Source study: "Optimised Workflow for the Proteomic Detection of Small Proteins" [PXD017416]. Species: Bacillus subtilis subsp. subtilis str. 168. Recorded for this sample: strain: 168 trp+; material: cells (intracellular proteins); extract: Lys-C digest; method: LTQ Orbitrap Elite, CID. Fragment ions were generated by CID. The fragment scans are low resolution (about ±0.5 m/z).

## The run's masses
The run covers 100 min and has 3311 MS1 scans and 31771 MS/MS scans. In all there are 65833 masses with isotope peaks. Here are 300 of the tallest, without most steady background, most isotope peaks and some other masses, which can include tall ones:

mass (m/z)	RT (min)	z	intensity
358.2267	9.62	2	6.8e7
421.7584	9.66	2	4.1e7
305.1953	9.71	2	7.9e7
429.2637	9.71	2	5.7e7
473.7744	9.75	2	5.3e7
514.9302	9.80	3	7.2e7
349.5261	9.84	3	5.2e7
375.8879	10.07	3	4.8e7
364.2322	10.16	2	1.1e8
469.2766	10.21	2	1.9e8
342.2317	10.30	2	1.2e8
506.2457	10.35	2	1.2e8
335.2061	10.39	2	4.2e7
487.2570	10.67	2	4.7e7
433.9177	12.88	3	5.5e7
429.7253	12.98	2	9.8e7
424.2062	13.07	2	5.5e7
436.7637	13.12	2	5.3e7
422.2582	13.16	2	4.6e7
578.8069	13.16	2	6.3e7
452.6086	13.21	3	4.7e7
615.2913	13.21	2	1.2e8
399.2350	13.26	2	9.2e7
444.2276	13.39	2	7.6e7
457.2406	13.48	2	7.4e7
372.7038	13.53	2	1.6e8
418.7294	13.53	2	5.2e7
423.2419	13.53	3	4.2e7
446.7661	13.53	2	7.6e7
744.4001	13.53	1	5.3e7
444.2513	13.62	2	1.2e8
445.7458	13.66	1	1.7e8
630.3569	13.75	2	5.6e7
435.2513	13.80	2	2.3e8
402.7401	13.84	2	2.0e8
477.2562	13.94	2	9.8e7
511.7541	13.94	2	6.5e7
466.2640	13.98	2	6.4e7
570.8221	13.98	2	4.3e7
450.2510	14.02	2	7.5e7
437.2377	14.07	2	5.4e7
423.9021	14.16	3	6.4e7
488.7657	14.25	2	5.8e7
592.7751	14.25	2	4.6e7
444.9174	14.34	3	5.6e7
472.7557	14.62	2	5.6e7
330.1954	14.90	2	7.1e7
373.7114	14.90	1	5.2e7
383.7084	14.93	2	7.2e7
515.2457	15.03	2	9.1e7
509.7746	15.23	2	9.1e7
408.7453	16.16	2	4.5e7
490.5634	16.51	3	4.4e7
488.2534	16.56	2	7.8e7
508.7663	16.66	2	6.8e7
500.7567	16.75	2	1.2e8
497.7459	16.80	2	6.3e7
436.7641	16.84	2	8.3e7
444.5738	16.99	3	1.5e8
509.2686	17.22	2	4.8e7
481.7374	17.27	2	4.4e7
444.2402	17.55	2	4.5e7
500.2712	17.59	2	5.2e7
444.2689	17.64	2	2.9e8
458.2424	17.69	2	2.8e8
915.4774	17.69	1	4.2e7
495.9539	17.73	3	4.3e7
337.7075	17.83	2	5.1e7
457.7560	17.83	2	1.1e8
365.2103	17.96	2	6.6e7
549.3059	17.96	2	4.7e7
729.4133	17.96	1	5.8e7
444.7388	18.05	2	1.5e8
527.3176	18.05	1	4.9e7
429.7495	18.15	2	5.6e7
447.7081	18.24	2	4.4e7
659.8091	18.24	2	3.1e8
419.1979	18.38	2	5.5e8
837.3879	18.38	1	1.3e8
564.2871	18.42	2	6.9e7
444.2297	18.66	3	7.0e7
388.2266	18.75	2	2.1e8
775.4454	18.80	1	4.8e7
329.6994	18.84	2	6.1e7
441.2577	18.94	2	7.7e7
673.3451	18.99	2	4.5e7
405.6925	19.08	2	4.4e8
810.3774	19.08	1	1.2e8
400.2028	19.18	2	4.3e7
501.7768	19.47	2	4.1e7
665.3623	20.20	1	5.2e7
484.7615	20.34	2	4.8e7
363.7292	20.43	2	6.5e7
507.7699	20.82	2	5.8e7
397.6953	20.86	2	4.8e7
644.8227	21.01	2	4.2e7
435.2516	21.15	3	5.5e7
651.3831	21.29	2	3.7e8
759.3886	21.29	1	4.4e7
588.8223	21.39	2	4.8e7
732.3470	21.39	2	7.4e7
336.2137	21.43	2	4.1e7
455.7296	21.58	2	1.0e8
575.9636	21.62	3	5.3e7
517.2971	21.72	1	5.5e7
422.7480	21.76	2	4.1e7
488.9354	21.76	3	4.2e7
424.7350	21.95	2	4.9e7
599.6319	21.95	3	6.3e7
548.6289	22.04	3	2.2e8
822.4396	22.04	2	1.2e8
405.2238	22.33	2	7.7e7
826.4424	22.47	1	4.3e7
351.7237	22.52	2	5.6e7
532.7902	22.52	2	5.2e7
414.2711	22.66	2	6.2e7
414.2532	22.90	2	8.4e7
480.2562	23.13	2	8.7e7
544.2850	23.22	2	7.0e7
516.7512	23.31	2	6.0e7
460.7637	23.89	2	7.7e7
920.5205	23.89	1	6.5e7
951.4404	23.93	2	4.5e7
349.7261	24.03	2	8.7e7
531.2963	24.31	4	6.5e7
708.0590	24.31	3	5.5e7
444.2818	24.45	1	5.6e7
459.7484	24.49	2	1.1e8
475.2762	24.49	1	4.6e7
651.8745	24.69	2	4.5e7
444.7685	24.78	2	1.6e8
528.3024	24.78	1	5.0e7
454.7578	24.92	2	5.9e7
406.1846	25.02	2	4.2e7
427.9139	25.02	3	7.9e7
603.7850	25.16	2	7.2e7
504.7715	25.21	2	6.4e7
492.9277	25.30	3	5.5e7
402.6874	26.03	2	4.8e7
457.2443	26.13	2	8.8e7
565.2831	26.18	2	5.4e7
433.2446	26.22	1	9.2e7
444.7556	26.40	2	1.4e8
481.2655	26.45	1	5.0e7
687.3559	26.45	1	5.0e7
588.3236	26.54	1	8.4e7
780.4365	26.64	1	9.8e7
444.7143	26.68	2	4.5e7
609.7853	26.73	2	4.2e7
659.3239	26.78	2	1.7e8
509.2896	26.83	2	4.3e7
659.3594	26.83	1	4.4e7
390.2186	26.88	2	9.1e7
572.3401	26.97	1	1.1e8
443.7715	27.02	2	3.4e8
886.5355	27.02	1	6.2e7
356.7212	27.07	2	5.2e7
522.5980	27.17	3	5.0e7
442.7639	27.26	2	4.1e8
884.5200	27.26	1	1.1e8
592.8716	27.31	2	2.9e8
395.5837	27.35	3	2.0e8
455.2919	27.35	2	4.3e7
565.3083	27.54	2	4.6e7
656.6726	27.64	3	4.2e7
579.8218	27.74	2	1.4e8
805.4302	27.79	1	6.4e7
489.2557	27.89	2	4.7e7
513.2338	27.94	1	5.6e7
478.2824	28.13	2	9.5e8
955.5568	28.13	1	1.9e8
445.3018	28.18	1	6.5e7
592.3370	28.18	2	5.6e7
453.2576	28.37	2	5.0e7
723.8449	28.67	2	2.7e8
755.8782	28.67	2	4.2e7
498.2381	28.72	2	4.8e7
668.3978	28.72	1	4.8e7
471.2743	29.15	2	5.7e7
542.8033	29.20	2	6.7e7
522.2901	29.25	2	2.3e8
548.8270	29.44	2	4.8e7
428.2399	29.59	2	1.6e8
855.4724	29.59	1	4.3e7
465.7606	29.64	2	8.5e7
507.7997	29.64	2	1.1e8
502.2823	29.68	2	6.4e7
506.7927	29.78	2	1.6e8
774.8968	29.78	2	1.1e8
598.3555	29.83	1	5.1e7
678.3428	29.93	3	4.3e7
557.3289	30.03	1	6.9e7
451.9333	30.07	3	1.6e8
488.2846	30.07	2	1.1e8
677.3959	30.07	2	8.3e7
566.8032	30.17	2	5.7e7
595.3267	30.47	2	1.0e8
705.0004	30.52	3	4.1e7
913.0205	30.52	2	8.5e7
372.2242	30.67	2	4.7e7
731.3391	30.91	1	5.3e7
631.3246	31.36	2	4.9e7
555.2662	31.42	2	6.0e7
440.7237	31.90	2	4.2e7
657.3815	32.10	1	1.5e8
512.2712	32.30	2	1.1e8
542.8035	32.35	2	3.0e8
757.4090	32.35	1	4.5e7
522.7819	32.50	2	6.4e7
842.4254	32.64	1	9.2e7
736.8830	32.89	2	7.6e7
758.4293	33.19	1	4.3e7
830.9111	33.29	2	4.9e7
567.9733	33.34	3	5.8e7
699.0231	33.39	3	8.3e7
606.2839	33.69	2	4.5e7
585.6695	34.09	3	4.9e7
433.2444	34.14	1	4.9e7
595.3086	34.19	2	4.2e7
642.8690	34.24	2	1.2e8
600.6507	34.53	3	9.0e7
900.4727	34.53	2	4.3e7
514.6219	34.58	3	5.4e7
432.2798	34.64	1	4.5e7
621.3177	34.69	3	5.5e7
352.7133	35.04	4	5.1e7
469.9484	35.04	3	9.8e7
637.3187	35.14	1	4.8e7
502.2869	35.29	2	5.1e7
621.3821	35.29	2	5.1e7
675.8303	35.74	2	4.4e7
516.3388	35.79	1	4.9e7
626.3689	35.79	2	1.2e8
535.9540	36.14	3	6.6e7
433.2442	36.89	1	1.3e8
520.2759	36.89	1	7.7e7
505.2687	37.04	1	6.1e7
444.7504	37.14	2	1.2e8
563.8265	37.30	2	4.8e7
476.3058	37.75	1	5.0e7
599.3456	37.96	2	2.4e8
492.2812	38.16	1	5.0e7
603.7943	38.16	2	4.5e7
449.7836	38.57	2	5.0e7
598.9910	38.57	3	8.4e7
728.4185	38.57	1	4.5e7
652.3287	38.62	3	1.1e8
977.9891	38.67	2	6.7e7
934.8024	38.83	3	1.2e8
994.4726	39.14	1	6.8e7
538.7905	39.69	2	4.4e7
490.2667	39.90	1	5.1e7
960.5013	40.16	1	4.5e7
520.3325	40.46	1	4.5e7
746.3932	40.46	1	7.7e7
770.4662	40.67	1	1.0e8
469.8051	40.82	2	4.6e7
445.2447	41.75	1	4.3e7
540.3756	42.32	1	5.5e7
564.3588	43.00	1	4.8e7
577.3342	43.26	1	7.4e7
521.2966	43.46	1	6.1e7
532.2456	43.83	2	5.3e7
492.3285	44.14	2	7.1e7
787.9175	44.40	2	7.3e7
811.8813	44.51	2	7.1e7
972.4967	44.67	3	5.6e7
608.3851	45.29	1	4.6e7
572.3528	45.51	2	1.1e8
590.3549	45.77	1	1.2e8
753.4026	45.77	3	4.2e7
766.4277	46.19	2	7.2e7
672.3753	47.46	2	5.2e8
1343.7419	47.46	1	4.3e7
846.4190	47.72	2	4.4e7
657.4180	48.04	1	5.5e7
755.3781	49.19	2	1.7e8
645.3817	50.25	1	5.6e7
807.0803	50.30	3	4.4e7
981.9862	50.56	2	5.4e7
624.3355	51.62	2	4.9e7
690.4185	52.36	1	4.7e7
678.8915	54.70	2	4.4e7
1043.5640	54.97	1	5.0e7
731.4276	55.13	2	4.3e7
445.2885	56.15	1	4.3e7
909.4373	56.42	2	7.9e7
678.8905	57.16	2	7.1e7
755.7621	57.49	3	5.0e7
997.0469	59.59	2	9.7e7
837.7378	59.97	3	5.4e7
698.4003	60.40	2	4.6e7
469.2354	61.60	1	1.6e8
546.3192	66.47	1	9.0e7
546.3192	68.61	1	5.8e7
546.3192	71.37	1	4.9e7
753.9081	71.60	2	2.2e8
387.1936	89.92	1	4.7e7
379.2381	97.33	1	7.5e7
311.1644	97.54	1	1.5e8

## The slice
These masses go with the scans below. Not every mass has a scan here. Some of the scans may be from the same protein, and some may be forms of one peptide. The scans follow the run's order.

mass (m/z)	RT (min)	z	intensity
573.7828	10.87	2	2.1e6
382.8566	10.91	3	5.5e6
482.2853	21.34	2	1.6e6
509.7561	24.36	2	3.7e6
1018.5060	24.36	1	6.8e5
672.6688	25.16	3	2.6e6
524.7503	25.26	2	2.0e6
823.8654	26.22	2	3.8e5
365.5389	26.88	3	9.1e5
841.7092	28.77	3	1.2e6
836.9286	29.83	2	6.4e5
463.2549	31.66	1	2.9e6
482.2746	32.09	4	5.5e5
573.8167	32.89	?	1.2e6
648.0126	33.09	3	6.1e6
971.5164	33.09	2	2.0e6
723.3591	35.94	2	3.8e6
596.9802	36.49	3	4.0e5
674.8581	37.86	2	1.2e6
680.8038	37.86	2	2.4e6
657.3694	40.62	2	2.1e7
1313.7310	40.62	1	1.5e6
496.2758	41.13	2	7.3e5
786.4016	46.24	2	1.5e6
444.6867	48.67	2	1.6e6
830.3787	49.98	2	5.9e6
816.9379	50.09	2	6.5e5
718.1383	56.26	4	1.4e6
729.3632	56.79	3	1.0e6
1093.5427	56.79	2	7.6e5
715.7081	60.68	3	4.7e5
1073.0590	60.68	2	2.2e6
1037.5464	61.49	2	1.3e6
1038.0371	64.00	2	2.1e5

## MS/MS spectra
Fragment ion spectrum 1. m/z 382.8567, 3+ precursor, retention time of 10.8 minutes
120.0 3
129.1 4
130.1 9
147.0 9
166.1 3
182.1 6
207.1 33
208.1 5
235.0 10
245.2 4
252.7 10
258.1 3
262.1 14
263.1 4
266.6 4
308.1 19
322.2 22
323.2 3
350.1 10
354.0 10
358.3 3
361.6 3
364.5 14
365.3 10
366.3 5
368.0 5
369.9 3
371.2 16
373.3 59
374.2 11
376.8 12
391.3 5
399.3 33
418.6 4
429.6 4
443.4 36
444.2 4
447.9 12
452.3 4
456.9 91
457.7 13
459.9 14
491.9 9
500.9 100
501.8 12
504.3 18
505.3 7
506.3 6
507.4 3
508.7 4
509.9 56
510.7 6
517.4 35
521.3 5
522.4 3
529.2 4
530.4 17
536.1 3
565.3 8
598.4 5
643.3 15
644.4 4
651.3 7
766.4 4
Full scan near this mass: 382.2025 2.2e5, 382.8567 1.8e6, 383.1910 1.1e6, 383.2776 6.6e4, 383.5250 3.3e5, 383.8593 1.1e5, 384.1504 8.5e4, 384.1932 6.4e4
Peptide call: SFDRHLEDK (99%)
Protein: D-3-phosphoglycerate dehydrogenase (serA, P35136)
Peak assignments: 120.0 (imm F), 129.1 (y1-H2O), 130.1 (y1-NH3), 147.0 (y1), 207.1 (a2), 235.0 (b2), 252.7 (y4++), 262.1 (y2), 322.2 (b5++ or a3), 350.1 (b3), 354.0 (y8+++), 376.8 (precursor-H2O+++), 399.3 (y6++), 443.4 (b7++), 447.9 (y7-H2O++), 456.9 (y7++), 491.9 (b8-H2O++), 500.9 (b8++), 504.3 (y4), 505.3 (y4 13C), 530.4 (y8++), 643.3 (b5), 644.4 (b5 13C)

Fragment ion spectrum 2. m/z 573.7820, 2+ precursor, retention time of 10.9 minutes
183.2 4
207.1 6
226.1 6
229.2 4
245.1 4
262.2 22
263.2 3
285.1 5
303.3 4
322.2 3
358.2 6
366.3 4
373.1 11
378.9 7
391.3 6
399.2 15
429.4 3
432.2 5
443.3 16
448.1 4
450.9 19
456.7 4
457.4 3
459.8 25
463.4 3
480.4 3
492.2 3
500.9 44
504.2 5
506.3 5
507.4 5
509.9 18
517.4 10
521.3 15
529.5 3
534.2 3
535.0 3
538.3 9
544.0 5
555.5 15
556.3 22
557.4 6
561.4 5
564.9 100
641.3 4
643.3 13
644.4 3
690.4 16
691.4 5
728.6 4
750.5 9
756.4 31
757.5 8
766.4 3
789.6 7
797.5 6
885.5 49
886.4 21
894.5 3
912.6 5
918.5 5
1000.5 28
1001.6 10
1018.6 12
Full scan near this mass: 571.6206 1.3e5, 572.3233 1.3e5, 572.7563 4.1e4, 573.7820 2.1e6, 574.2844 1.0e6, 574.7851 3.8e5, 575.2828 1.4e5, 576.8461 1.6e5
The same neutral mass as scan 1, at another charge and at about the same time. The peaks in common include that scan's b5, b7++, b8++, y2, y4 and y6++.
Peptide call: SFDRHLEDK (99%)
Protein: D-3-phosphoglycerate dehydrogenase (serA, P35136)
Peak assignments: 207.1 (a2), 245.1 (y2-NH3), 262.2 (y2), 322.2 (a3), 373.1 (y3-H2O), 391.3 (y3), 399.2 (y6++), 443.3 (b7++), 500.9 (b8++), 504.2 (y4), 506.3 (b4), 521.3 (y8-H2O++), 564.9 (precursor-H2O++), 641.3 (y5), 643.3 (b5), 644.4 (b5 13C), 756.4 (b6), 757.5 (b6 13C), 797.5 (y6), 885.5 (b7), 886.4 (b7 13C), 894.5 (y7-H2O), 912.6 (y7), 1000.5 (b8), 1001.6 (b8 13C)

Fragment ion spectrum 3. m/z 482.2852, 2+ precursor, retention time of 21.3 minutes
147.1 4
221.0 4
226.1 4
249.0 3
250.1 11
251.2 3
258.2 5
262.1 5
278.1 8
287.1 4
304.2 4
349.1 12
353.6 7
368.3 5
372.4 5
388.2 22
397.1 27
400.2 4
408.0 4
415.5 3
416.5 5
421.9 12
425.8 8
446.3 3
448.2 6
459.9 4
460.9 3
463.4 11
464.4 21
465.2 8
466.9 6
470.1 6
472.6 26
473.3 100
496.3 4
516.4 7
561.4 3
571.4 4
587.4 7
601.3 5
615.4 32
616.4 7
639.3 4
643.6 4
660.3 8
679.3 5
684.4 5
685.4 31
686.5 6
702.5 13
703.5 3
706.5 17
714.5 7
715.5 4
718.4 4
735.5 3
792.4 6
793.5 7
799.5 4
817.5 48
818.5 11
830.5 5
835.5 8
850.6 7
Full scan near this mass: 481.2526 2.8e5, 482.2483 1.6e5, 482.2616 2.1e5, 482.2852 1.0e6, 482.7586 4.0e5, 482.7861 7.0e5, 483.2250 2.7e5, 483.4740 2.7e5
Peptide call: FRVLVSDK (99%)
Protein: D-3-phosphoglycerate dehydrogenase (serA, P35136)
Peak assignments: 147.1 (y1), 262.1 (y2), 287.1 (b2-NH3), 304.2 (b2), 349.1 (y3), 448.2 (y4), 473.3 (precursor-H2O++), 516.4 (b4), 587.4 (a5), 615.4 (b5), 616.4 (b5 13C), 660.3 (y6), 684.4 (b6-H2O), 685.4 (b6-NH3), 686.5 (b6-NH3 13C), 702.5 (b6), 703.5 (b6 13C), 817.5 (b7), 818.5 (b7 13C)

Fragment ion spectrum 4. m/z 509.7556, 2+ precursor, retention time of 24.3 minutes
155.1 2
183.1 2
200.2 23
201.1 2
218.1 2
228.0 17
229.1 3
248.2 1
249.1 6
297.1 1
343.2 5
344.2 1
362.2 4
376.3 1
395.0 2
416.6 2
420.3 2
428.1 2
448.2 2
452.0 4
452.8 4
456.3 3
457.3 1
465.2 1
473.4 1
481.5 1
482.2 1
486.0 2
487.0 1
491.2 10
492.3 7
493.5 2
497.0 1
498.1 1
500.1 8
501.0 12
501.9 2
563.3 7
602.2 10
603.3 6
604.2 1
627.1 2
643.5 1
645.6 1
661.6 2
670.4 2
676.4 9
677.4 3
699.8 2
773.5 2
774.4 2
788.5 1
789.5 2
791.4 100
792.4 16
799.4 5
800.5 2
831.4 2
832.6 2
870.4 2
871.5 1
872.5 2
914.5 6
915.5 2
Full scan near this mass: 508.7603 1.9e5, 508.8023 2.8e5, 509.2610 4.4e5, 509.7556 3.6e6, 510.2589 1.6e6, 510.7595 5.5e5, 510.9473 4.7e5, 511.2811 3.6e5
Peptide call: NIDIDEATK (99%)
Protein: D-3-phosphoglycerate dehydrogenase (serA, P35136)
Peak assignments: 200.2 (a2), 228.0 (b2), 343.2 (b3), 448.2 (y4), 452.8 (y8++), 456.3 (b4), 501.0 (precursor-H2O++), 563.3 (y5), 676.4 (y6), 677.4 (y6 13C), 773.5 (y7-H2O), 791.4 (y7), 792.4 (y7 13C)

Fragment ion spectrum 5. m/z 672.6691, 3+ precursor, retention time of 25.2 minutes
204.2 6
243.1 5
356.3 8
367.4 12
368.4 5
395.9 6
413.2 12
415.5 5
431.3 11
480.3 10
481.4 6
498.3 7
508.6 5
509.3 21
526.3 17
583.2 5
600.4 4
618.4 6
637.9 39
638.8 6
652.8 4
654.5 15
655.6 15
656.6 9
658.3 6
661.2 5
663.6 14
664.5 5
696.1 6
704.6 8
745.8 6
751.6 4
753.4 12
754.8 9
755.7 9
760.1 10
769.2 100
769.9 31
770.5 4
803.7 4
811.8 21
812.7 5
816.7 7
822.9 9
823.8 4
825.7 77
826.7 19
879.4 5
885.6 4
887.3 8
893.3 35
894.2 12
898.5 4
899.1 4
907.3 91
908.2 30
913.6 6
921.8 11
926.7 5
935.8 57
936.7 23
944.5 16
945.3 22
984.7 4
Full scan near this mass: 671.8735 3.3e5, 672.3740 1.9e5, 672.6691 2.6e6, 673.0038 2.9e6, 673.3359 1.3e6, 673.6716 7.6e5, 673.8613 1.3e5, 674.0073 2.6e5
Peptide call: SREWNRTAYVGSELYGK (99%)
Protein: D-3-phosphoglycerate dehydrogenase (serA, P35136)
Peak assignments: 204.2 (y2), 356.3 (b3-NH3), 367.4 (y3), 480.3 (y4), 704.6 (b12++), 753.4 (y7), 760.1 (b13-H2O++), 769.2 (b13++), 822.9 (y14++), 825.7 (b14++), 907.3 (b15++), 935.8 (b16++)

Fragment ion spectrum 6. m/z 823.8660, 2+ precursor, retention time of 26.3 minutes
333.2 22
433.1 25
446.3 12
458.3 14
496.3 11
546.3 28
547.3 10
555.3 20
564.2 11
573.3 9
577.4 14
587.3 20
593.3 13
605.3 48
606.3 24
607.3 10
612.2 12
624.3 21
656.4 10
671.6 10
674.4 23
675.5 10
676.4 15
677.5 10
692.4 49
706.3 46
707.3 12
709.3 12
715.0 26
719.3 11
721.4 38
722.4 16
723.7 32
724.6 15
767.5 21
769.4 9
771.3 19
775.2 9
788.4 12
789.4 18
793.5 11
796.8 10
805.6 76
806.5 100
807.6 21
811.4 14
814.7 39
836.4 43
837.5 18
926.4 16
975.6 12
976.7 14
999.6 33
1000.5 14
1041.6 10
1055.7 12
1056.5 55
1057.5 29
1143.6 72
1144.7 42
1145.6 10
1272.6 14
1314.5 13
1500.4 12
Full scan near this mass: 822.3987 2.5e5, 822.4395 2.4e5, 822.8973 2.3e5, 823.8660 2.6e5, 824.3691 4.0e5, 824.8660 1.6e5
Peptide call: ISSSESGYDN[Deamidated]C[Carbamidomethyl]ISVK (99%)
Protein: D-3-phosphoglycerate dehydrogenase (serA, P35136)
Peak assignments: 333.2 (y3), 446.3 (y4), 573.3 (b6-H2O), 721.4 (y6), 722.4 (y6 13C), 723.7 (y13++), 767.5 (y14++), 793.5 (b8-H2O), 811.4 (b8), 814.7 (precursor-H2O++), 836.4 (y7), 837.5 (y7 13C), 926.4 (b9), 999.6 (y8), 1000.5 (y8 13C), 1041.6 (b10), 1056.5 (y9), 1057.5 (y9 13C), 1143.6 (y10), 1144.7 (y10 13C), 1272.6 (y11), 1314.5 (b12)

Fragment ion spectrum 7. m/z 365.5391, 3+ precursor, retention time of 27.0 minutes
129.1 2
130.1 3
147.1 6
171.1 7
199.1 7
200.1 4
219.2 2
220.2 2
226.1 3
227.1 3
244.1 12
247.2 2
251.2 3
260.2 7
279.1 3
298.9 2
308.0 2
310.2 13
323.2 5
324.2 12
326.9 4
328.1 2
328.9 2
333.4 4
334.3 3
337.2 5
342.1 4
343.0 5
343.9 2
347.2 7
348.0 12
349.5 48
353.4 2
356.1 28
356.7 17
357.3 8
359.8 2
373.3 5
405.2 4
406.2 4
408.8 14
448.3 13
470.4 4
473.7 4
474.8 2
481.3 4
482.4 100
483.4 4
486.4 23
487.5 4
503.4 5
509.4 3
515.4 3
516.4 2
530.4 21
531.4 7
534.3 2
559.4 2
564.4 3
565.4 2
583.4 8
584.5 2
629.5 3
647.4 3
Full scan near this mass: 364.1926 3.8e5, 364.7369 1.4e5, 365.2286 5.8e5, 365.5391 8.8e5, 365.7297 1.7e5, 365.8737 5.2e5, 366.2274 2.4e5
Compared with scan 3, the neutral mass is about 131.04 Da heavier. Recurring here: that scan's y1, y3 and y4. Shifted by that mass: that scan's b4 to 647.4 (b5 here).
Peptide call: MFRVLVSDK (98%)
Protein: D-3-phosphoglycerate dehydrogenase (serA, P35136)
Peak assignments: 147.1 (y1), 244.1 (y2-H2O), 279.1 (b2), 324.2 (b5++), 349.5 (y3), 448.3 (y4), 482.4 (y8++), 534.3 (b4), 647.4 (b5)

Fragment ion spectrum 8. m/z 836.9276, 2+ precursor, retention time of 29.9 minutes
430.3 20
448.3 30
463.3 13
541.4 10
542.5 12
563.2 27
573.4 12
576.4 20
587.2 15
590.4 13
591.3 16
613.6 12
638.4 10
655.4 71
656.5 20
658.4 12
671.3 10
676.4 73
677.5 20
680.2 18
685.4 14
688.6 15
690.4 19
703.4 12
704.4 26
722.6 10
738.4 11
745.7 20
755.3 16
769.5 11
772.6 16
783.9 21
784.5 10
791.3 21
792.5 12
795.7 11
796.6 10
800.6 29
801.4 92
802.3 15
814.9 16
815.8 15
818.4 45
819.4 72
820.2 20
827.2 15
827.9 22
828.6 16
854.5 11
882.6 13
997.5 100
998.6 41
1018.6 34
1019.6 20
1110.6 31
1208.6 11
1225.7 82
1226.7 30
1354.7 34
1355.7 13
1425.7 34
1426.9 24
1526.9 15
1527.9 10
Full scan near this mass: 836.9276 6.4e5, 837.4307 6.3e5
Relative to scan 4, this peptide measures about 654.34 Da heavier. The peaks in common include that scan's y4, y5, y6 and y7. Shifted by that mass: that scan's b2 to 882.6 (b9 here), b3 to 997.5 (b10 here), b4 to 1110.6 (b11 here).
Peptide call: RAGVGVDNIDIDEATK (99%)
Protein: D-3-phosphoglycerate dehydrogenase (serA, P35136)
Peak assignments: 448.3 (y4), 563.2 (y5), 638.4 (b7-NH3), 655.4 (b7), 656.5 (b7 13C), 658.4 (y6-H2O), 676.4 (y6), 677.5 (y6 13C), 769.5 (b8), 791.3 (y7), 792.5 (y7 13C), 827.9 (precursor-H2O++), 854.5 (a9), 882.6 (b9), 997.5 (b10), 998.6 (b10 13C), 1018.6 (y9), 1019.6 (y9 13C), 1110.6 (b11), 1208.6 (b12-NH3), 1225.7 (b12), 1226.7 (b12 13C), 1354.7 (b13), 1355.7 (b13 13C), 1425.7 (b14), 1426.9 (b14 13C)

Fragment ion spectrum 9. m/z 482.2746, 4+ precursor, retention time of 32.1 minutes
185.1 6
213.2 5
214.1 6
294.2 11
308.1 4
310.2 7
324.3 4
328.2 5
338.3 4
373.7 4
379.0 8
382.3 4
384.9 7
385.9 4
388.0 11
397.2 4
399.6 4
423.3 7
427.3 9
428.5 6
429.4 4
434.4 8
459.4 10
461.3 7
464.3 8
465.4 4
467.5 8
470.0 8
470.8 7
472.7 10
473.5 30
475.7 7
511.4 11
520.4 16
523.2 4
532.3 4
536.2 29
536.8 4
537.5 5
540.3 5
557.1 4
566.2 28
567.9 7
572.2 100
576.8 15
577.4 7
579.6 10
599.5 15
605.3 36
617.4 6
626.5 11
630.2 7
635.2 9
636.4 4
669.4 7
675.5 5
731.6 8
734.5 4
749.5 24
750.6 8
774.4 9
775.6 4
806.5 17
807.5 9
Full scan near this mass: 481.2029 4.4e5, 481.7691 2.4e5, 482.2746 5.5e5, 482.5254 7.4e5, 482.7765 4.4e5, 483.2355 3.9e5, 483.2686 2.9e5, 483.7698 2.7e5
Peptide call: LVDHPLVIATPH[Carbamidomethyl]LGASTK (40%); LVDHPLVIATPHLGASTK[Carbamidomethyl] (15%); none of these (45%)
The peaks do not settle the modification site.
Protein: D-3-phosphoglycerate dehydrogenase (serA, P35136), if the peptide is right
Peak assignments for the leading candidate: 185.1 (a2), 213.2 (b2), 310.2 (b3-H2O), 328.2 (b3), 388.0 (b7++), 434.4 (y8++), 511.4 (y10-H2O++), 520.4 (y10++), 572.2 (y16+++), 576.8 (y11++), 605.3 (y17+++), 626.5 (y12++), 675.5 (b6), 731.6 (y14++), 774.4 (b7), 775.6 (b7 13C)

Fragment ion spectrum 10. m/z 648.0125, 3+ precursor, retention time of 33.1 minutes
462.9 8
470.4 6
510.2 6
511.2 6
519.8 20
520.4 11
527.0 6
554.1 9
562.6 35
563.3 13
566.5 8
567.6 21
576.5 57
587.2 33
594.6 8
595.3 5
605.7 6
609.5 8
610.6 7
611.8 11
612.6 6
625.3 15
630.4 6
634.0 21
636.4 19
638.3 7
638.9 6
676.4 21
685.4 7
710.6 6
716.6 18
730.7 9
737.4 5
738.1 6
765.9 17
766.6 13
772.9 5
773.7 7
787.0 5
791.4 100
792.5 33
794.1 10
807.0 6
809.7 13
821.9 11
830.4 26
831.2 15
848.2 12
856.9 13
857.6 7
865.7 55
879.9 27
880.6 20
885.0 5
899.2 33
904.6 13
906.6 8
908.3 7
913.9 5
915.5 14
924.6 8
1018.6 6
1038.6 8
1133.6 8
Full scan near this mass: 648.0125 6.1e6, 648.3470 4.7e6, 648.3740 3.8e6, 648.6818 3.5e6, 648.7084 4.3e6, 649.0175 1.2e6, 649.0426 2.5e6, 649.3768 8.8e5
Relative to scan 8, the neutral mass is about 269.18 Da heavier. Shared peaks include that scan's y5, y6, y7 and y9. Moved by the same mass: that scan's b7 to 924.6 (b10 here), b8 to 1038.6 (b11 here).
Peptide call: IVGRAGVGVDNIDIDEATK (99%)
Protein: D-3-phosphoglycerate dehydrogenase (serA, P35136)
Peak assignments: 462.9 (b10++), 519.8 (b11++), 563.3 (y5), 567.6 (y10++ or b12-H2O++), 576.5 (b12++), 634.0 (b13++), 636.4 (b7-NH3 or y12-H2O++), 676.4 (y6), 710.6 (b8), 791.4 (y7), 792.5 (y7 13C), 809.7 (b9), 848.2 (b17++), 865.7 (y17++), 904.6 (y8), 915.5 (y18++), 924.6 (b10), 1018.6 (y9), 1038.6 (b11), 1133.6 (y10)

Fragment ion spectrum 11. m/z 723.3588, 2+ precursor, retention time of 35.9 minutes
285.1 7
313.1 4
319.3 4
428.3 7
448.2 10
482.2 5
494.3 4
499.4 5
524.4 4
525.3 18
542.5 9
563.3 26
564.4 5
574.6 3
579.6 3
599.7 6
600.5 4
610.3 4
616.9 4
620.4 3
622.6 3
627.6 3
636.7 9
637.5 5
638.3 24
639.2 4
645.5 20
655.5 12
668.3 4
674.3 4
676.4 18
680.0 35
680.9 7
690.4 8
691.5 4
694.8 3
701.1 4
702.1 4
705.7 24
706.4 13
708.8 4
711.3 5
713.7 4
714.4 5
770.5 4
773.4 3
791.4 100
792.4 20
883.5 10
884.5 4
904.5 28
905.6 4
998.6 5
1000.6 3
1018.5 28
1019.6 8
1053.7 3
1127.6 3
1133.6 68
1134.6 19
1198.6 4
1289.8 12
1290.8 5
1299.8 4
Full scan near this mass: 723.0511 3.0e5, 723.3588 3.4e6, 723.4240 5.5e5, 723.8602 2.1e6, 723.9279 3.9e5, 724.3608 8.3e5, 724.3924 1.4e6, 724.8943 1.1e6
Against scan 8, the neutral mass is about 227.14 Da lighter. The peaks in common include that scan's y4, y5, y6, y7 and y9. Moved by the same mass: that scan's b7 to 428.3 (b5 here), b8 to 542.5 (b6 here), b9 to 655.5 (b7 here), b10 to 770.5 (b8 here), b11 to 883.5 (b9 here).
Peptide call: GVGVDNIDIDEATK (99%)
Protein: D-3-phosphoglycerate dehydrogenase (serA, P35136)
Peak assignments: 313.1 (b4), 319.3 (y3), 428.3 (b5), 448.2 (y4), 524.4 (b6-H2O), 525.3 (b6-NH3), 542.5 (b6), 563.3 (y5), 564.4 (y5 13C), 616.9 (y11++), 638.3 (b7-NH3), 639.2 (b7-NH3 13C), 645.5 (y12++), 655.5 (b7), 676.4 (y6), 714.4 (precursor-H2O++), 770.5 (b8), 773.4 (y7-H2O), 791.4 (y7), 792.4 (y7 13C), 883.5 (b9), 884.5 (b9 13C), 904.5 (y8), 905.6 (y8 13C), 998.6 (b10), 1000.6 (y9-H2O), 1018.5 (y9), 1019.6 (y9 13C), 1127.6 (b11), 1133.6 (y10), 1134.6 (y10 13C), 1198.6 (b12), 1289.8 (y12), 1290.8 (y12 13C), 1299.8 (b13)

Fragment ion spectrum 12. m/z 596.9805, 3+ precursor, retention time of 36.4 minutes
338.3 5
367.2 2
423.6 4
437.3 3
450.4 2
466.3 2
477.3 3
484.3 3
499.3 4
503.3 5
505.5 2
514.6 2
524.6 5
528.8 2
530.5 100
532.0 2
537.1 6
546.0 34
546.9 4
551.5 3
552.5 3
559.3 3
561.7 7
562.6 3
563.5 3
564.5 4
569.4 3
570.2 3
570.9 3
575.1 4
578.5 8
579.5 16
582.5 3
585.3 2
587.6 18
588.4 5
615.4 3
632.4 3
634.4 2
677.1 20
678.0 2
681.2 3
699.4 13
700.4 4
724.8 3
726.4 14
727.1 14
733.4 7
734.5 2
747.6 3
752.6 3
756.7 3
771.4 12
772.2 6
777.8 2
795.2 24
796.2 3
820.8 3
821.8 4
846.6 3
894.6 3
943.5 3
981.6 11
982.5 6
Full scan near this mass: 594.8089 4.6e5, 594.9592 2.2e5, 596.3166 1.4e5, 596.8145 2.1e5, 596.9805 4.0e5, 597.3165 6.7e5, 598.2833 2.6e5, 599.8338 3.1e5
Peptide call: TVHVFDPFLTEERAK (99%)
Protein: D-3-phosphoglycerate dehydrogenase (serA, P35136)
Peak assignments: 338.3 (b3), 437.3 (b4), 503.3 (y4), 530.5 (y13+++), 546.0 (y9++), 579.5 (b10++), 632.4 (y5), 677.1 (y11++), 699.4 (b6), 700.4 (b6 13C), 726.4 (y12++), 733.4 (y6), 734.5 (y6 13C), 795.2 (y13++), 846.6 (y7), 943.5 (b8)

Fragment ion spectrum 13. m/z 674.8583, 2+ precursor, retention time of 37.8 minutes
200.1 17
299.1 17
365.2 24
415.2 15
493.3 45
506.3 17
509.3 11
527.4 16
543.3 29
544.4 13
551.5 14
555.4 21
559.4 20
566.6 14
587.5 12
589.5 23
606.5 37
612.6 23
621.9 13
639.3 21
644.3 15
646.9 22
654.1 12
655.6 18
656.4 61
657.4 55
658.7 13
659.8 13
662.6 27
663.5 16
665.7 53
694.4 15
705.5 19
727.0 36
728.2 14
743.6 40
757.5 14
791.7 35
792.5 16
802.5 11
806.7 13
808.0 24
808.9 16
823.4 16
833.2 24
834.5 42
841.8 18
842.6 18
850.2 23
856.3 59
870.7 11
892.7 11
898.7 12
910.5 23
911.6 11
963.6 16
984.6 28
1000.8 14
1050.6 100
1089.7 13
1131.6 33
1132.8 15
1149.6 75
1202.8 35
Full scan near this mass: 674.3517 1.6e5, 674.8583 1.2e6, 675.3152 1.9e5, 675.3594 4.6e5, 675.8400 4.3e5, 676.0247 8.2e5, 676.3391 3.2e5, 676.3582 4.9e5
Peptide call: AQVSEEVLQFAK (99%)
Protein: D-3-phosphoglycerate dehydrogenase (serA, P35136)
Peak assignments: 200.1 (b2), 299.1 (b3), 365.2 (y3), 493.3 (y4), 606.5 (y5), 639.3 (y11++), 644.3 (b6), 665.7 (precursor-H2O++), 705.5 (y6), 743.6 (b7), 834.5 (y7), 856.3 (b8), 963.6 (y8), 984.6 (b9), 1050.6 (y9), 1131.6 (b10), 1132.8 (b10 13C), 1149.6 (y10), 1202.8 (b11)

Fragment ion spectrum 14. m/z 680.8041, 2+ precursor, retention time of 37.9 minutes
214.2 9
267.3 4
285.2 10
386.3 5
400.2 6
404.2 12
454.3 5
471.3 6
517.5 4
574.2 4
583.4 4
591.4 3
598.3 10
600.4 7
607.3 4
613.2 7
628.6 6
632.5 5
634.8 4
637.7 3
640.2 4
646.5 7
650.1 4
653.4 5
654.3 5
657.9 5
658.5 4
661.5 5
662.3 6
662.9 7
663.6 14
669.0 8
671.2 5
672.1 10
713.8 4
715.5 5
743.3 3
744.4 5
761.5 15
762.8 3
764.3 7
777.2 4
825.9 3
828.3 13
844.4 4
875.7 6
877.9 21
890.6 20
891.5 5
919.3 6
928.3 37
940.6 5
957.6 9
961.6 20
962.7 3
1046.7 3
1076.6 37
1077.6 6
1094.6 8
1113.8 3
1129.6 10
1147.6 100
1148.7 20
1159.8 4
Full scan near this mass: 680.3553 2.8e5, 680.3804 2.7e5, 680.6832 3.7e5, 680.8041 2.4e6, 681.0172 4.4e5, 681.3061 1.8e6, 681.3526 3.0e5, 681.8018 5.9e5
Peptide call: NVADAEDELHTF (99%)
Protein: D-3-phosphoglycerate dehydrogenase (serA, P35136)
Peak assignments: 214.2 (b2), 285.2 (b3), 386.3 (y3-H2O), 400.2 (b4), 404.2 (y3), 454.3 (b5-NH3), 471.3 (b5), 517.5 (y4), 583.4 (b6-NH3), 598.3 (b11++), 600.4 (b6), 646.5 (y5), 672.1 (precursor-H2O++), 715.5 (b7), 761.5 (y6), 844.4 (b8), 890.6 (y7), 891.5 (y7 13C), 940.6 (b9-NH3), 957.6 (b9), 961.6 (y8), 962.7 (y8 13C), 1076.6 (y9), 1094.6 (b10), 1129.6 (y10-H2O), 1147.6 (y10), 1148.7 (y10 13C)

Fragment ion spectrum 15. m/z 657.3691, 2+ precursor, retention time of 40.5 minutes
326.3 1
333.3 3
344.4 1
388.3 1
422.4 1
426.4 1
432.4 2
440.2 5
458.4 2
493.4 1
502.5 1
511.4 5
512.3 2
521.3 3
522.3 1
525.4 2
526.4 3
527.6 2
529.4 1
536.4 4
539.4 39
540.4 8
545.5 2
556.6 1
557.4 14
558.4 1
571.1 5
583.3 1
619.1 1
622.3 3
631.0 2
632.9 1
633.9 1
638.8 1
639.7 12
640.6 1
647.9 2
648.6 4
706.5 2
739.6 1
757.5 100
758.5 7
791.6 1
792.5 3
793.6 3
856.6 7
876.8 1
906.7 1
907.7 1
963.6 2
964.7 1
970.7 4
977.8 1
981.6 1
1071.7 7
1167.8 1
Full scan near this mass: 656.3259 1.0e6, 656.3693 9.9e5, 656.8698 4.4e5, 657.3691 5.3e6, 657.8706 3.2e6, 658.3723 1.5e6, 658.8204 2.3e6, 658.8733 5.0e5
Peptide call: ELTNVPDIVSVK (99%)
Protein: D-3-phosphoglycerate dehydrogenase (serA, P35136)
Peak assignments: 333.3 (y3), 432.4 (y4), 440.2 (b4-H2O), 536.4 (y10++), 539.4 (b5-H2O), 557.4 (b5), 558.4 (b5 13C), 648.6 (precursor-H2O++), 757.5 (y7), 758.5 (y7 13C), 856.6 (y8), 970.7 (y9), 1071.7 (y10)

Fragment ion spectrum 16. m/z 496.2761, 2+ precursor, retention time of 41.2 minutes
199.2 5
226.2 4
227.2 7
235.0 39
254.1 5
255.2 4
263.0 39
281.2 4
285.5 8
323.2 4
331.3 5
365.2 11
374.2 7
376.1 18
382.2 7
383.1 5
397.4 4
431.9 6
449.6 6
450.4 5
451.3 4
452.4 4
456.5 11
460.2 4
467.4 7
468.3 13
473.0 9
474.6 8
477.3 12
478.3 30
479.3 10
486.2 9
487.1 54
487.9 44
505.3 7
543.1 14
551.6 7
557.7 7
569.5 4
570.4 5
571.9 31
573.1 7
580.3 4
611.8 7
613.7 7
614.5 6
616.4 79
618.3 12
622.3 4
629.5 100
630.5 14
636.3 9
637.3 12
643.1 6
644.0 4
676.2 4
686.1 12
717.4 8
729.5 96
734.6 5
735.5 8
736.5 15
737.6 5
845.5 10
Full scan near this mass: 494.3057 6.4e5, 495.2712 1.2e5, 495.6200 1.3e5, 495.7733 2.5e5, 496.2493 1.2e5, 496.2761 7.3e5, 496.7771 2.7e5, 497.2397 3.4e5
Peptide call: DFIEIVQK (99%)
Protein: D-3-phosphoglycerate dehydrogenase (serA, P35136)
Peak assignments: 235.0 (a2), 263.0 (b2), 365.2 (y6++), 374.2 (y3), 376.1 (b3), 477.3 (a4), 505.3 (b4), 616.4 (y5), 618.3 (b5), 717.4 (b6), 729.5 (y6), 845.5 (b7)

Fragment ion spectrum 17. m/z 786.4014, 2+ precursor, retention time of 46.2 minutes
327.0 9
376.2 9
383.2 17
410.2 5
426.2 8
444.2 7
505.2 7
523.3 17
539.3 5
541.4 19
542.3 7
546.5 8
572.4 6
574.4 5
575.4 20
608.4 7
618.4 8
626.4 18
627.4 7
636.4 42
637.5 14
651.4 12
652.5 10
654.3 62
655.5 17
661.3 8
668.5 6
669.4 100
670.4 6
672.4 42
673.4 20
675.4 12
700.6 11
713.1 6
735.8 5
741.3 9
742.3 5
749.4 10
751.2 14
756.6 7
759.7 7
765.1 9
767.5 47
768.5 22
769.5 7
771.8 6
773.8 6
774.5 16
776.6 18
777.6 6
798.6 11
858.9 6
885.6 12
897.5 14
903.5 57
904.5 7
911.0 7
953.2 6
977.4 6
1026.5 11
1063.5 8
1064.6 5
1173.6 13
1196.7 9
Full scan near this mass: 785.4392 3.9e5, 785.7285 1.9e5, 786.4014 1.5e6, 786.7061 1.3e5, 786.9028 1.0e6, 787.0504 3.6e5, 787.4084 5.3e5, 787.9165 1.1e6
Peptide call: ALDVFEVEPPVDNK (99%)
Protein: D-3-phosphoglycerate dehydrogenase (serA, P35136)
Peak assignments: 376.2 (y3), 546.5 (b5), 572.4 (y5), 651.4 (y6-H2O), 669.4 (y6), 670.4 (y6 13C), 675.4 (b6), 751.2 (y13++), 756.6 (b7-H2O), 774.5 (b7), 798.6 (y7), 885.6 (b8-H2O), 897.5 (y8), 903.5 (b8), 904.5 (b8 13C), 1026.5 (y9), 1173.6 (y10), 1196.7 (b11)

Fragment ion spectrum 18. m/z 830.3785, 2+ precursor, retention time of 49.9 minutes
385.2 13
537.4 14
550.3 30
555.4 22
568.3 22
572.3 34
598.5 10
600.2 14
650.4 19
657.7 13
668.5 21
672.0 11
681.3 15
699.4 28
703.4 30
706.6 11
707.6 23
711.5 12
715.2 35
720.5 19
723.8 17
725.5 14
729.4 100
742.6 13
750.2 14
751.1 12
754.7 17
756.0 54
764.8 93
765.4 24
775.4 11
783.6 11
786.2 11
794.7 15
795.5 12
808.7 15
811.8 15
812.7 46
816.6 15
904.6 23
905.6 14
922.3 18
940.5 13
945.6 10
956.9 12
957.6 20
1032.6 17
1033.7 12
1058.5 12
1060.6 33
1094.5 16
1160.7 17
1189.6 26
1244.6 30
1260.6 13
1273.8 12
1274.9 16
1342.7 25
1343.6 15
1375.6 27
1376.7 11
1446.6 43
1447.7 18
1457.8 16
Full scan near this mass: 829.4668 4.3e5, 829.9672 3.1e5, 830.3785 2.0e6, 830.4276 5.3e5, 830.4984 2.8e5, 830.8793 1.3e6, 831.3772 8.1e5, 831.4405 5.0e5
Relative to scan 14, the neutral mass is about 299.15 Da heavier. Recurring here: scan 14's b6, b7, b10 and b11++. Moved by the same mass: scan 14's y3 to 703.4 (y6 here), y4 to 816.6 (y7 here), y5 to 945.6 (y8 here), y6 to 1060.6 (y9 here), y7 to 1189.6 (y10 here).
Peptide call: NVADAEDELHTFDAL (99%)
Protein: D-3-phosphoglycerate dehydrogenase (serA, P35136)
Peak assignments: 572.3 (a6), 598.5 (b11++), 600.2 (b6), 672.0 (b12++), 703.4 (y6), 715.2 (b7), 723.8 (y13++), 729.4 (b13++), 816.6 (y7), 945.6 (y8), 1060.6 (y9), 1094.5 (b10), 1189.6 (y10), 1260.6 (y11), 1342.7 (b12), 1343.6 (b12 13C), 1375.6 (y12), 1376.7 (y12 13C), 1446.6 (y13), 1447.7 (y13 13C), 1457.8 (b13)

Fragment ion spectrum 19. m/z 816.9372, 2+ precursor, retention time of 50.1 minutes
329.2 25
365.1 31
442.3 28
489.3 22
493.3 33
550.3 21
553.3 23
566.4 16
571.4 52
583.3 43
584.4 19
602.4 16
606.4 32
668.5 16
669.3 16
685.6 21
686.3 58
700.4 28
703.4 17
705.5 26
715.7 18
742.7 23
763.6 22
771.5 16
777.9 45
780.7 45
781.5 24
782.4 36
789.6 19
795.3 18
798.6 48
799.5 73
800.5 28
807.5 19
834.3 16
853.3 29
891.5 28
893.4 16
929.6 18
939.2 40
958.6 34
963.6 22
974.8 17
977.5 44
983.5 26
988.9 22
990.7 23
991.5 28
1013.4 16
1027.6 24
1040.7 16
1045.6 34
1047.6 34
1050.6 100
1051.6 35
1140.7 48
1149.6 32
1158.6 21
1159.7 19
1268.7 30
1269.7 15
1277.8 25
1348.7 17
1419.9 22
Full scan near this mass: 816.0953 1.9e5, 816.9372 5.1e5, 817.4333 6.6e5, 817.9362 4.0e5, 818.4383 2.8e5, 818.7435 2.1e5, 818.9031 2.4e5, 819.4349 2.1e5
Relative to scan 13, the neutral mass is about 284.16 Da heavier. The peaks in common include scan 13's y3, y4, y5, y6, y8, y9 and y10. Shifted by that mass: that scan's b3 to 583.3 (b6 here), b7 to 1027.6 (b10 here), b8 to 1140.7 (b11 here), b9 to 1268.7 (b12 here).
Peptide call: NVAAQVSEEVLQFAK (99%)
Protein: D-3-phosphoglycerate dehydrogenase (serA, P35136)
Peak assignments: 365.1 (y3), 493.3 (y4), 566.4 (b6-NH3 or y10-H2O++), 583.3 (b6), 584.4 (b6 13C), 606.4 (y5), 705.5 (y6), 781.5 (b8-H2O), 782.4 (b8-NH3), 799.5 (b8), 800.5 (b8 13C), 963.6 (y8), 1027.6 (b10), 1050.6 (y9), 1051.6 (y9 13C), 1140.7 (b11), 1149.6 (y10), 1268.7 (b12), 1269.7 (b12 13C), 1277.8 (y11), 1348.7 (y12), 1419.9 (y13)

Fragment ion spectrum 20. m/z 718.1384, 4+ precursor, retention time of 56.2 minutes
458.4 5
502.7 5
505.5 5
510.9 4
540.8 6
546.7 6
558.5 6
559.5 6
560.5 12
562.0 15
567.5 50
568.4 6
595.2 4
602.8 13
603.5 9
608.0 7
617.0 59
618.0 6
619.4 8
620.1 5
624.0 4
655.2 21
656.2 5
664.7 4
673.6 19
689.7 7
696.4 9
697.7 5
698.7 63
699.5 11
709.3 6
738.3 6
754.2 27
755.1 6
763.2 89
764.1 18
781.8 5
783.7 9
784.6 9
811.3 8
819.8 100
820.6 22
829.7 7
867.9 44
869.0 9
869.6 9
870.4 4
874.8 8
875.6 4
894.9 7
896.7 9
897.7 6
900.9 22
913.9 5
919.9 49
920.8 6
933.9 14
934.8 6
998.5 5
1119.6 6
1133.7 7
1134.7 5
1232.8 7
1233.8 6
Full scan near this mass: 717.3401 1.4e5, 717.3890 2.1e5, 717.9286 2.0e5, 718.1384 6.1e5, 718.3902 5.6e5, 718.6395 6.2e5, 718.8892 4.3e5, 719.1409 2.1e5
Peptide call: IGVNSRTFEEVLESADIITVHTPLTK (99%)
Protein: D-3-phosphoglycerate dehydrogenase (serA, P35136)
Peak assignments: 458.4 (y4), 559.5 (y5), 562.0 (y10++), 567.5 (b10++), 617.0 (b11++), 655.2 (y12++), 673.6 (b12++), 696.4 (y6), 698.7 (y13++), 763.2 (y14++), 819.8 (y15++), 867.9 (y23+++), 896.7 (y8), 897.7 (y8 13C), 919.9 (y25+++), 933.9 (y17++), 1133.7 (b10), 1134.7 (b10 13C)

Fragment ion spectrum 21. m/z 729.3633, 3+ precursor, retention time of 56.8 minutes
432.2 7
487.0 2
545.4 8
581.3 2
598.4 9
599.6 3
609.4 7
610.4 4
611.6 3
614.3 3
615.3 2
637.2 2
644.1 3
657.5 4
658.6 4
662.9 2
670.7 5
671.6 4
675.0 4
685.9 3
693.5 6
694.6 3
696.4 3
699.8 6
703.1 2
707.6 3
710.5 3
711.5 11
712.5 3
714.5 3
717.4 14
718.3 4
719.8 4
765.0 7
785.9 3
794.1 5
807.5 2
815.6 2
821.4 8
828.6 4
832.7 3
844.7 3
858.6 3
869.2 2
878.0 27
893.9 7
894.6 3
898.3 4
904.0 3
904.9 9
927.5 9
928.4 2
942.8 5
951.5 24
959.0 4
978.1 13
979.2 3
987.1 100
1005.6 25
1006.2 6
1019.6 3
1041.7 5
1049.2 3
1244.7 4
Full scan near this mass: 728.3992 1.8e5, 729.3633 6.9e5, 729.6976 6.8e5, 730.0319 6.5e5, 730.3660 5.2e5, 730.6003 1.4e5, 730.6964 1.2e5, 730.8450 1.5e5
Peptide call: NVADAEDELHTFDALLVRSA (99%)
Protein: D-3-phosphoglycerate dehydrogenase (serA, P35136)
Peak assignments: 432.2 (y4), 545.4 (y5), 598.4 (b11++), 711.5 (y7-H2O), 821.4 (b15++), 878.0 (b16++), 927.5 (b17++), 951.5 (y17++), 978.1 (y18-H2O++), 987.1 (y18++), 1005.6 (b18++)

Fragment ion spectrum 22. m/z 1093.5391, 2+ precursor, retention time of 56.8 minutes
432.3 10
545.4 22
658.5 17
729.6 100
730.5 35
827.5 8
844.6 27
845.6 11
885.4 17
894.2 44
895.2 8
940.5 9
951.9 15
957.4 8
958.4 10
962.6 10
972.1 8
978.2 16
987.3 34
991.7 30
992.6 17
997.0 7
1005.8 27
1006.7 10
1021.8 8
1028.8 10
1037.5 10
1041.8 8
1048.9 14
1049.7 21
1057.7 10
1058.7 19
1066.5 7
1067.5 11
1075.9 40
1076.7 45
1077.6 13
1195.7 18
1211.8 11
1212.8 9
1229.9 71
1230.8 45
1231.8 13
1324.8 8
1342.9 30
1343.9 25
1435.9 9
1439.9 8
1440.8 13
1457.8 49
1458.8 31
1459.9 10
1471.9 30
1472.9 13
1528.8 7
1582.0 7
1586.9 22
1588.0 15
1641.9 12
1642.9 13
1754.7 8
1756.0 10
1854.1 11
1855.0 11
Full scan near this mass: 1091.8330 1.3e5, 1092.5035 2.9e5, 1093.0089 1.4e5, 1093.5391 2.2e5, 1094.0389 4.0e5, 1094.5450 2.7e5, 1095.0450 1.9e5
The same neutral mass as scan 21, in a different charge state and at about the same time. Shared peaks include that scan's b18++, y4, y5 and y18++.
Peptide call: NVADAEDELHTFDALLVRSA (99%)
Protein: D-3-phosphoglycerate dehydrogenase (serA, P35136)
Peak assignments: 432.3 (y4), 545.4 (y5), 658.5 (y6), 729.6 (y7), 730.5 (y7 13C), 827.5 (b8-NH3 or y8-NH3), 844.6 (y8), 845.6 (y8 13C), 894.2 (y16++), 940.5 (b9-NH3), 978.2 (y18-H2O++), 987.3 (y18++), 991.7 (y9), 992.6 (y9 13C), 1005.8 (b18++), 1066.5 (a10), 1195.7 (b11), 1211.8 (y11-H2O), 1212.8 (y11-H2O 13C), 1229.9 (y11), 1230.8 (y11 13C), 1342.9 (y12), 1343.9 (y12 13C), 1439.9 (b13-H2O), 1440.8 (b13-NH3), 1457.8 (b13), 1458.8 (b13 13C), 1471.9 (y13), 1472.9 (y13 13C), 1528.8 (b14), 1586.9 (y14), 1588.0 (y14 13C), 1641.9 (b15), 1642.9 (b15 13C), 1854.1 (b17), 1855.0 (b17 13C)

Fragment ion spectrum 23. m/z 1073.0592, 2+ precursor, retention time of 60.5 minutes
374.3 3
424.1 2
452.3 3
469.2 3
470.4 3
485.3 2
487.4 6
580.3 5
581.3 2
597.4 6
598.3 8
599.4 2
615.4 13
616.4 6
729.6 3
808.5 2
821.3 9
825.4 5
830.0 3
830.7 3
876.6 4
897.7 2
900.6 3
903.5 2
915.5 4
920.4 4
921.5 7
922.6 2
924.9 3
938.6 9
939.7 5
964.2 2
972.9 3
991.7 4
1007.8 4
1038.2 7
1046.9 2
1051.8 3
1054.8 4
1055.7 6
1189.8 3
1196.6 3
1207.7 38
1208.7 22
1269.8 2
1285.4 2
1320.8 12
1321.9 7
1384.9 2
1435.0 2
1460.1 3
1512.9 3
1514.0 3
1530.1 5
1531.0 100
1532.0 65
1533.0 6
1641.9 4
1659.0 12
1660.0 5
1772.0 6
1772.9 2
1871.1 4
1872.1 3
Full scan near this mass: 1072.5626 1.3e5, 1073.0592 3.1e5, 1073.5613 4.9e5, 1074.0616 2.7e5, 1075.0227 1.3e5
Relative to scan 16, the neutral mass is about 1153.57 Da heavier. The peaks in common include scan 16's y6. Shifted by that mass: scan 16's b5 to 1772.0 (b16 here), b6 to 1871.1 (b17 here).
Peptide call: SNDGLQPLIESDFIEIVQK (99%)
Protein: D-3-phosphoglycerate dehydrogenase (serA, P35136)
Peak assignments: 597.4 (b6-H2O), 598.3 (b6-NH3), 615.4 (b6), 729.6 (y6), 808.5 (b8-NH3), 821.3 (y14-H2O++), 825.4 (b8), 876.6 (y7), 921.5 (b9-NH3), 922.6 (b9-NH3 13C), 938.6 (b9), 939.7 (b9 13C), 991.7 (y8), 1189.8 (y10-H2O), 1207.7 (y10), 1208.7 (y10 13C), 1269.8 (b12), 1320.8 (y11), 1321.9 (y11 13C), 1531.0 (y13), 1532.0 (y13 13C), 1659.0 (y14), 1660.0 (y14 13C), 1772.0 (b16), 1772.9 (b16 13C), 1871.1 (b17), 1872.1 (b17 13C)

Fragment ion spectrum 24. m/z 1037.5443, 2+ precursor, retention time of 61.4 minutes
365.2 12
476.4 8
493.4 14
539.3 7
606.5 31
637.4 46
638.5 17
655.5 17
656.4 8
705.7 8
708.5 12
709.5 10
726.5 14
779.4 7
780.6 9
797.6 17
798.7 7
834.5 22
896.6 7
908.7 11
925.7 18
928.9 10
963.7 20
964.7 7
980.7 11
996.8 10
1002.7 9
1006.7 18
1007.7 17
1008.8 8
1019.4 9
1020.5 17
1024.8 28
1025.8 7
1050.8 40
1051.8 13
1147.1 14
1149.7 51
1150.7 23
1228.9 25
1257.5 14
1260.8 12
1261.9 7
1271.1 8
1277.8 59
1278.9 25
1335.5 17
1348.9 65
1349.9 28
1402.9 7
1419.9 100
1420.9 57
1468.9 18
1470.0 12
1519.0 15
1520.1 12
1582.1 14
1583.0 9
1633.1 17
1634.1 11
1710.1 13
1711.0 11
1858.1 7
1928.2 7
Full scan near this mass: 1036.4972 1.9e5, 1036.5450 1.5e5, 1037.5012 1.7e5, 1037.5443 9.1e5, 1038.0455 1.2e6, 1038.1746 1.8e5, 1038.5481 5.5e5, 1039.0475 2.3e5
Compared with scan 19, this peptide measures about 441.21 Da heavier. Recurring here: scan 19's y5, y6, y8, y9, y10, y11, y12 and y13. Moved by the same mass: scan 19's b6 to 1024.8 (b10 here), b10 to 1468.9 (b14 here), b11 to 1582.1 (b15 here), b12 to 1710.1 (b16 here).
Peptide call: EAQLNVAAQVSEEVLQFAK (99%)
Protein: D-3-phosphoglycerate dehydrogenase (serA, P35136)
Peak assignments: 365.2 (y3), 476.4 (y4-NH3), 493.4 (y4), 539.3 (b5-NH3), 606.5 (y5), 637.4 (b6-H2O), 655.5 (b6), 656.4 (b6 13C), 705.7 (y6), 708.5 (b7-H2O), 726.5 (b7), 779.4 (b8-H2O), 780.6 (b8-NH3), 797.6 (b8), 798.7 (b8 13C), 925.7 (b9), 963.7 (y8), 964.7 (y8 13C), 996.8 (a10), 1006.7 (b10-H2O), 1024.8 (b10), 1025.8 (b10 13C), 1050.8 (y9), 1051.8 (y9 13C), 1149.7 (y10), 1150.7 (y10 13C), 1260.8 (y11-NH3), 1261.9 (y11-NH3 13C), 1277.8 (y11), 1278.9 (y11 13C), 1348.9 (y12), 1349.9 (y12 13C), 1402.9 (y13-NH3), 1419.9 (y13), 1420.9 (y13 13C), 1468.9 (b14), 1470.0 (b14 13C), 1519.0 (y14), 1520.1 (y14 13C), 1582.1 (b15), 1583.0 (b15 13C), 1633.1 (y15), 1634.1 (y15 13C), 1710.1 (b16), 1711.0 (b16 13C)

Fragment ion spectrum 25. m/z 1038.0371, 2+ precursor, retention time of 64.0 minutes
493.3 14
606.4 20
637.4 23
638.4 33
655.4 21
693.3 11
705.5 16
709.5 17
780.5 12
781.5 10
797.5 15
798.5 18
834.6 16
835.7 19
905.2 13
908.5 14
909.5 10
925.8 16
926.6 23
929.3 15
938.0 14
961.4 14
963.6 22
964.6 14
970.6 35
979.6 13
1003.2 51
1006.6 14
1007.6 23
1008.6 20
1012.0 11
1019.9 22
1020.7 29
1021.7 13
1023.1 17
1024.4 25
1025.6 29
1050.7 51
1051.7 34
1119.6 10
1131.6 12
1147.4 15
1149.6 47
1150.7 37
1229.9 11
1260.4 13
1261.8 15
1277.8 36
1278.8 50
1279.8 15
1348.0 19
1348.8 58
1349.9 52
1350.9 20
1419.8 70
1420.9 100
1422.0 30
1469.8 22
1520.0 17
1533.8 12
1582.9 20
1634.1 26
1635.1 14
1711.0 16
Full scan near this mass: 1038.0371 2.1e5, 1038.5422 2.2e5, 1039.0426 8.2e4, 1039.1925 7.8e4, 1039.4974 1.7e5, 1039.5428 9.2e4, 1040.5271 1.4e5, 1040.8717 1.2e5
Peptide call: EAQLN[Deamidated]VAAQVSEEVLQFAK (30%); EAQLNVAAQ[Deamidated]VSEEVLQFAK (25%); EAQ[Deamidated]LNVAAQVSEEVLQFAK (10%); none of these (35%)
The peaks do not settle the modification site.
Protein: D-3-phosphoglycerate dehydrogenase (serA, P35136), if the peptide is right
Peak assignments for the leading candidate: 493.3 (y4), 606.4 (y5), 638.4 (b6-H2O), 705.5 (y6), 709.5 (b7-H2O), 780.5 (b8-H2O), 798.5 (b8), 834.6 (y7), 908.5 (b9-H2O), 926.6 (b9), 963.6 (y8), 964.6 (y8 13C), 1007.6 (b10-H2O), 1025.6 (b10), 1050.7 (y9), 1051.7 (y9 13C), 1149.6 (y10), 1150.7 (y10 13C), 1277.8 (y11), 1348.8 (y12), 1349.9 (y12 13C), 1419.8 (y13), 1469.8 (b14), 1582.9 (b15), 1634.1 (y15), 1635.1 (y15 13C), 1711.0 (b16)

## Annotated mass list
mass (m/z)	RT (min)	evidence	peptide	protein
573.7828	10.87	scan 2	SFDRHLEDK	serA
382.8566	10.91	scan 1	SFDRHLEDK	serA
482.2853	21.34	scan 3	FRVLVSDK	serA
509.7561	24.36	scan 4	NIDIDEATK	serA
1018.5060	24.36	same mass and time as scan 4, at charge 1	NIDIDEATK	serA
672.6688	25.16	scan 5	SREWNRTAYVGSELYGK	serA
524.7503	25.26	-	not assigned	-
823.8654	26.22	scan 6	ISSSESGYDN[Deamidated]C[Carbamidomethyl]ISVK	serA
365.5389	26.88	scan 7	MFRVLVSDK	serA
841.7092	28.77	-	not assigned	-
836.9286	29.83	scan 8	RAGVGVDNIDIDEATK	serA
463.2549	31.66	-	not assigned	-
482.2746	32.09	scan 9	LVDHPLVIATPH[Carbamidomethyl]LGASTK (only a guess)	serA, if the peptide is right
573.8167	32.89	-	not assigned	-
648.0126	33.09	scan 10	IVGRAGVGVDNIDIDEATK	serA
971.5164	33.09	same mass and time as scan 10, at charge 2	IVGRAGVGVDNIDIDEATK	serA
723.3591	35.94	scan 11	GVGVDNIDIDEATK	serA
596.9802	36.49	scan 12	TVHVFDPFLTEERAK	serA
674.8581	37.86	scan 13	AQVSEEVLQFAK	serA
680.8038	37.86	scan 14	NVADAEDELHTF	serA
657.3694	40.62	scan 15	ELTNVPDIVSVK	serA
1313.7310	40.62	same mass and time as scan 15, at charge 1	ELTNVPDIVSVK	serA
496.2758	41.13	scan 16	DFIEIVQK	serA
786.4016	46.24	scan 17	ALDVFEVEPPVDNK	serA
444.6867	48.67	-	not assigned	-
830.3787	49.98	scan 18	NVADAEDELHTFDAL	serA
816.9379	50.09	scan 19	NVAAQVSEEVLQFAK	serA
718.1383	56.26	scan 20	IGVNSRTFEEVLESADIITVHTPLTK	serA
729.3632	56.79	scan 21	NVADAEDELHTFDALLVRSA	serA
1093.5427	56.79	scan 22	NVADAEDELHTFDALLVRSA	serA
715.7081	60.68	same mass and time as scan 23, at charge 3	SNDGLQPLIESDFIEIVQK	serA
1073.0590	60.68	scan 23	SNDGLQPLIESDFIEIVQK	serA
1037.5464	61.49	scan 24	EAQLNVAAQVSEEVLQFAK	serA
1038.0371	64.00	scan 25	EAQLN[Deamidated]VAAQVSEEVLQFAK (only a guess)	serA, if the peptide is right

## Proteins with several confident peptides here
- Scans 1, 2, 3, 4, 5, 6, 7, 8, 10, 11, 12, 13, 14, 15, 16, 17, 18, 19, 20, 21, 22, 23 and 24: 21 peptides of D-3-phosphoglycerate dehydrogenase (serA, P35136). These scans cover residues 1-9, 11-49, 65-83, 123-139, 163-177, 179-204, 251-264, 283-301, 400-414, 497-505 and 509-520 of its 525 residues. Scans 9 and 25 may belong here too.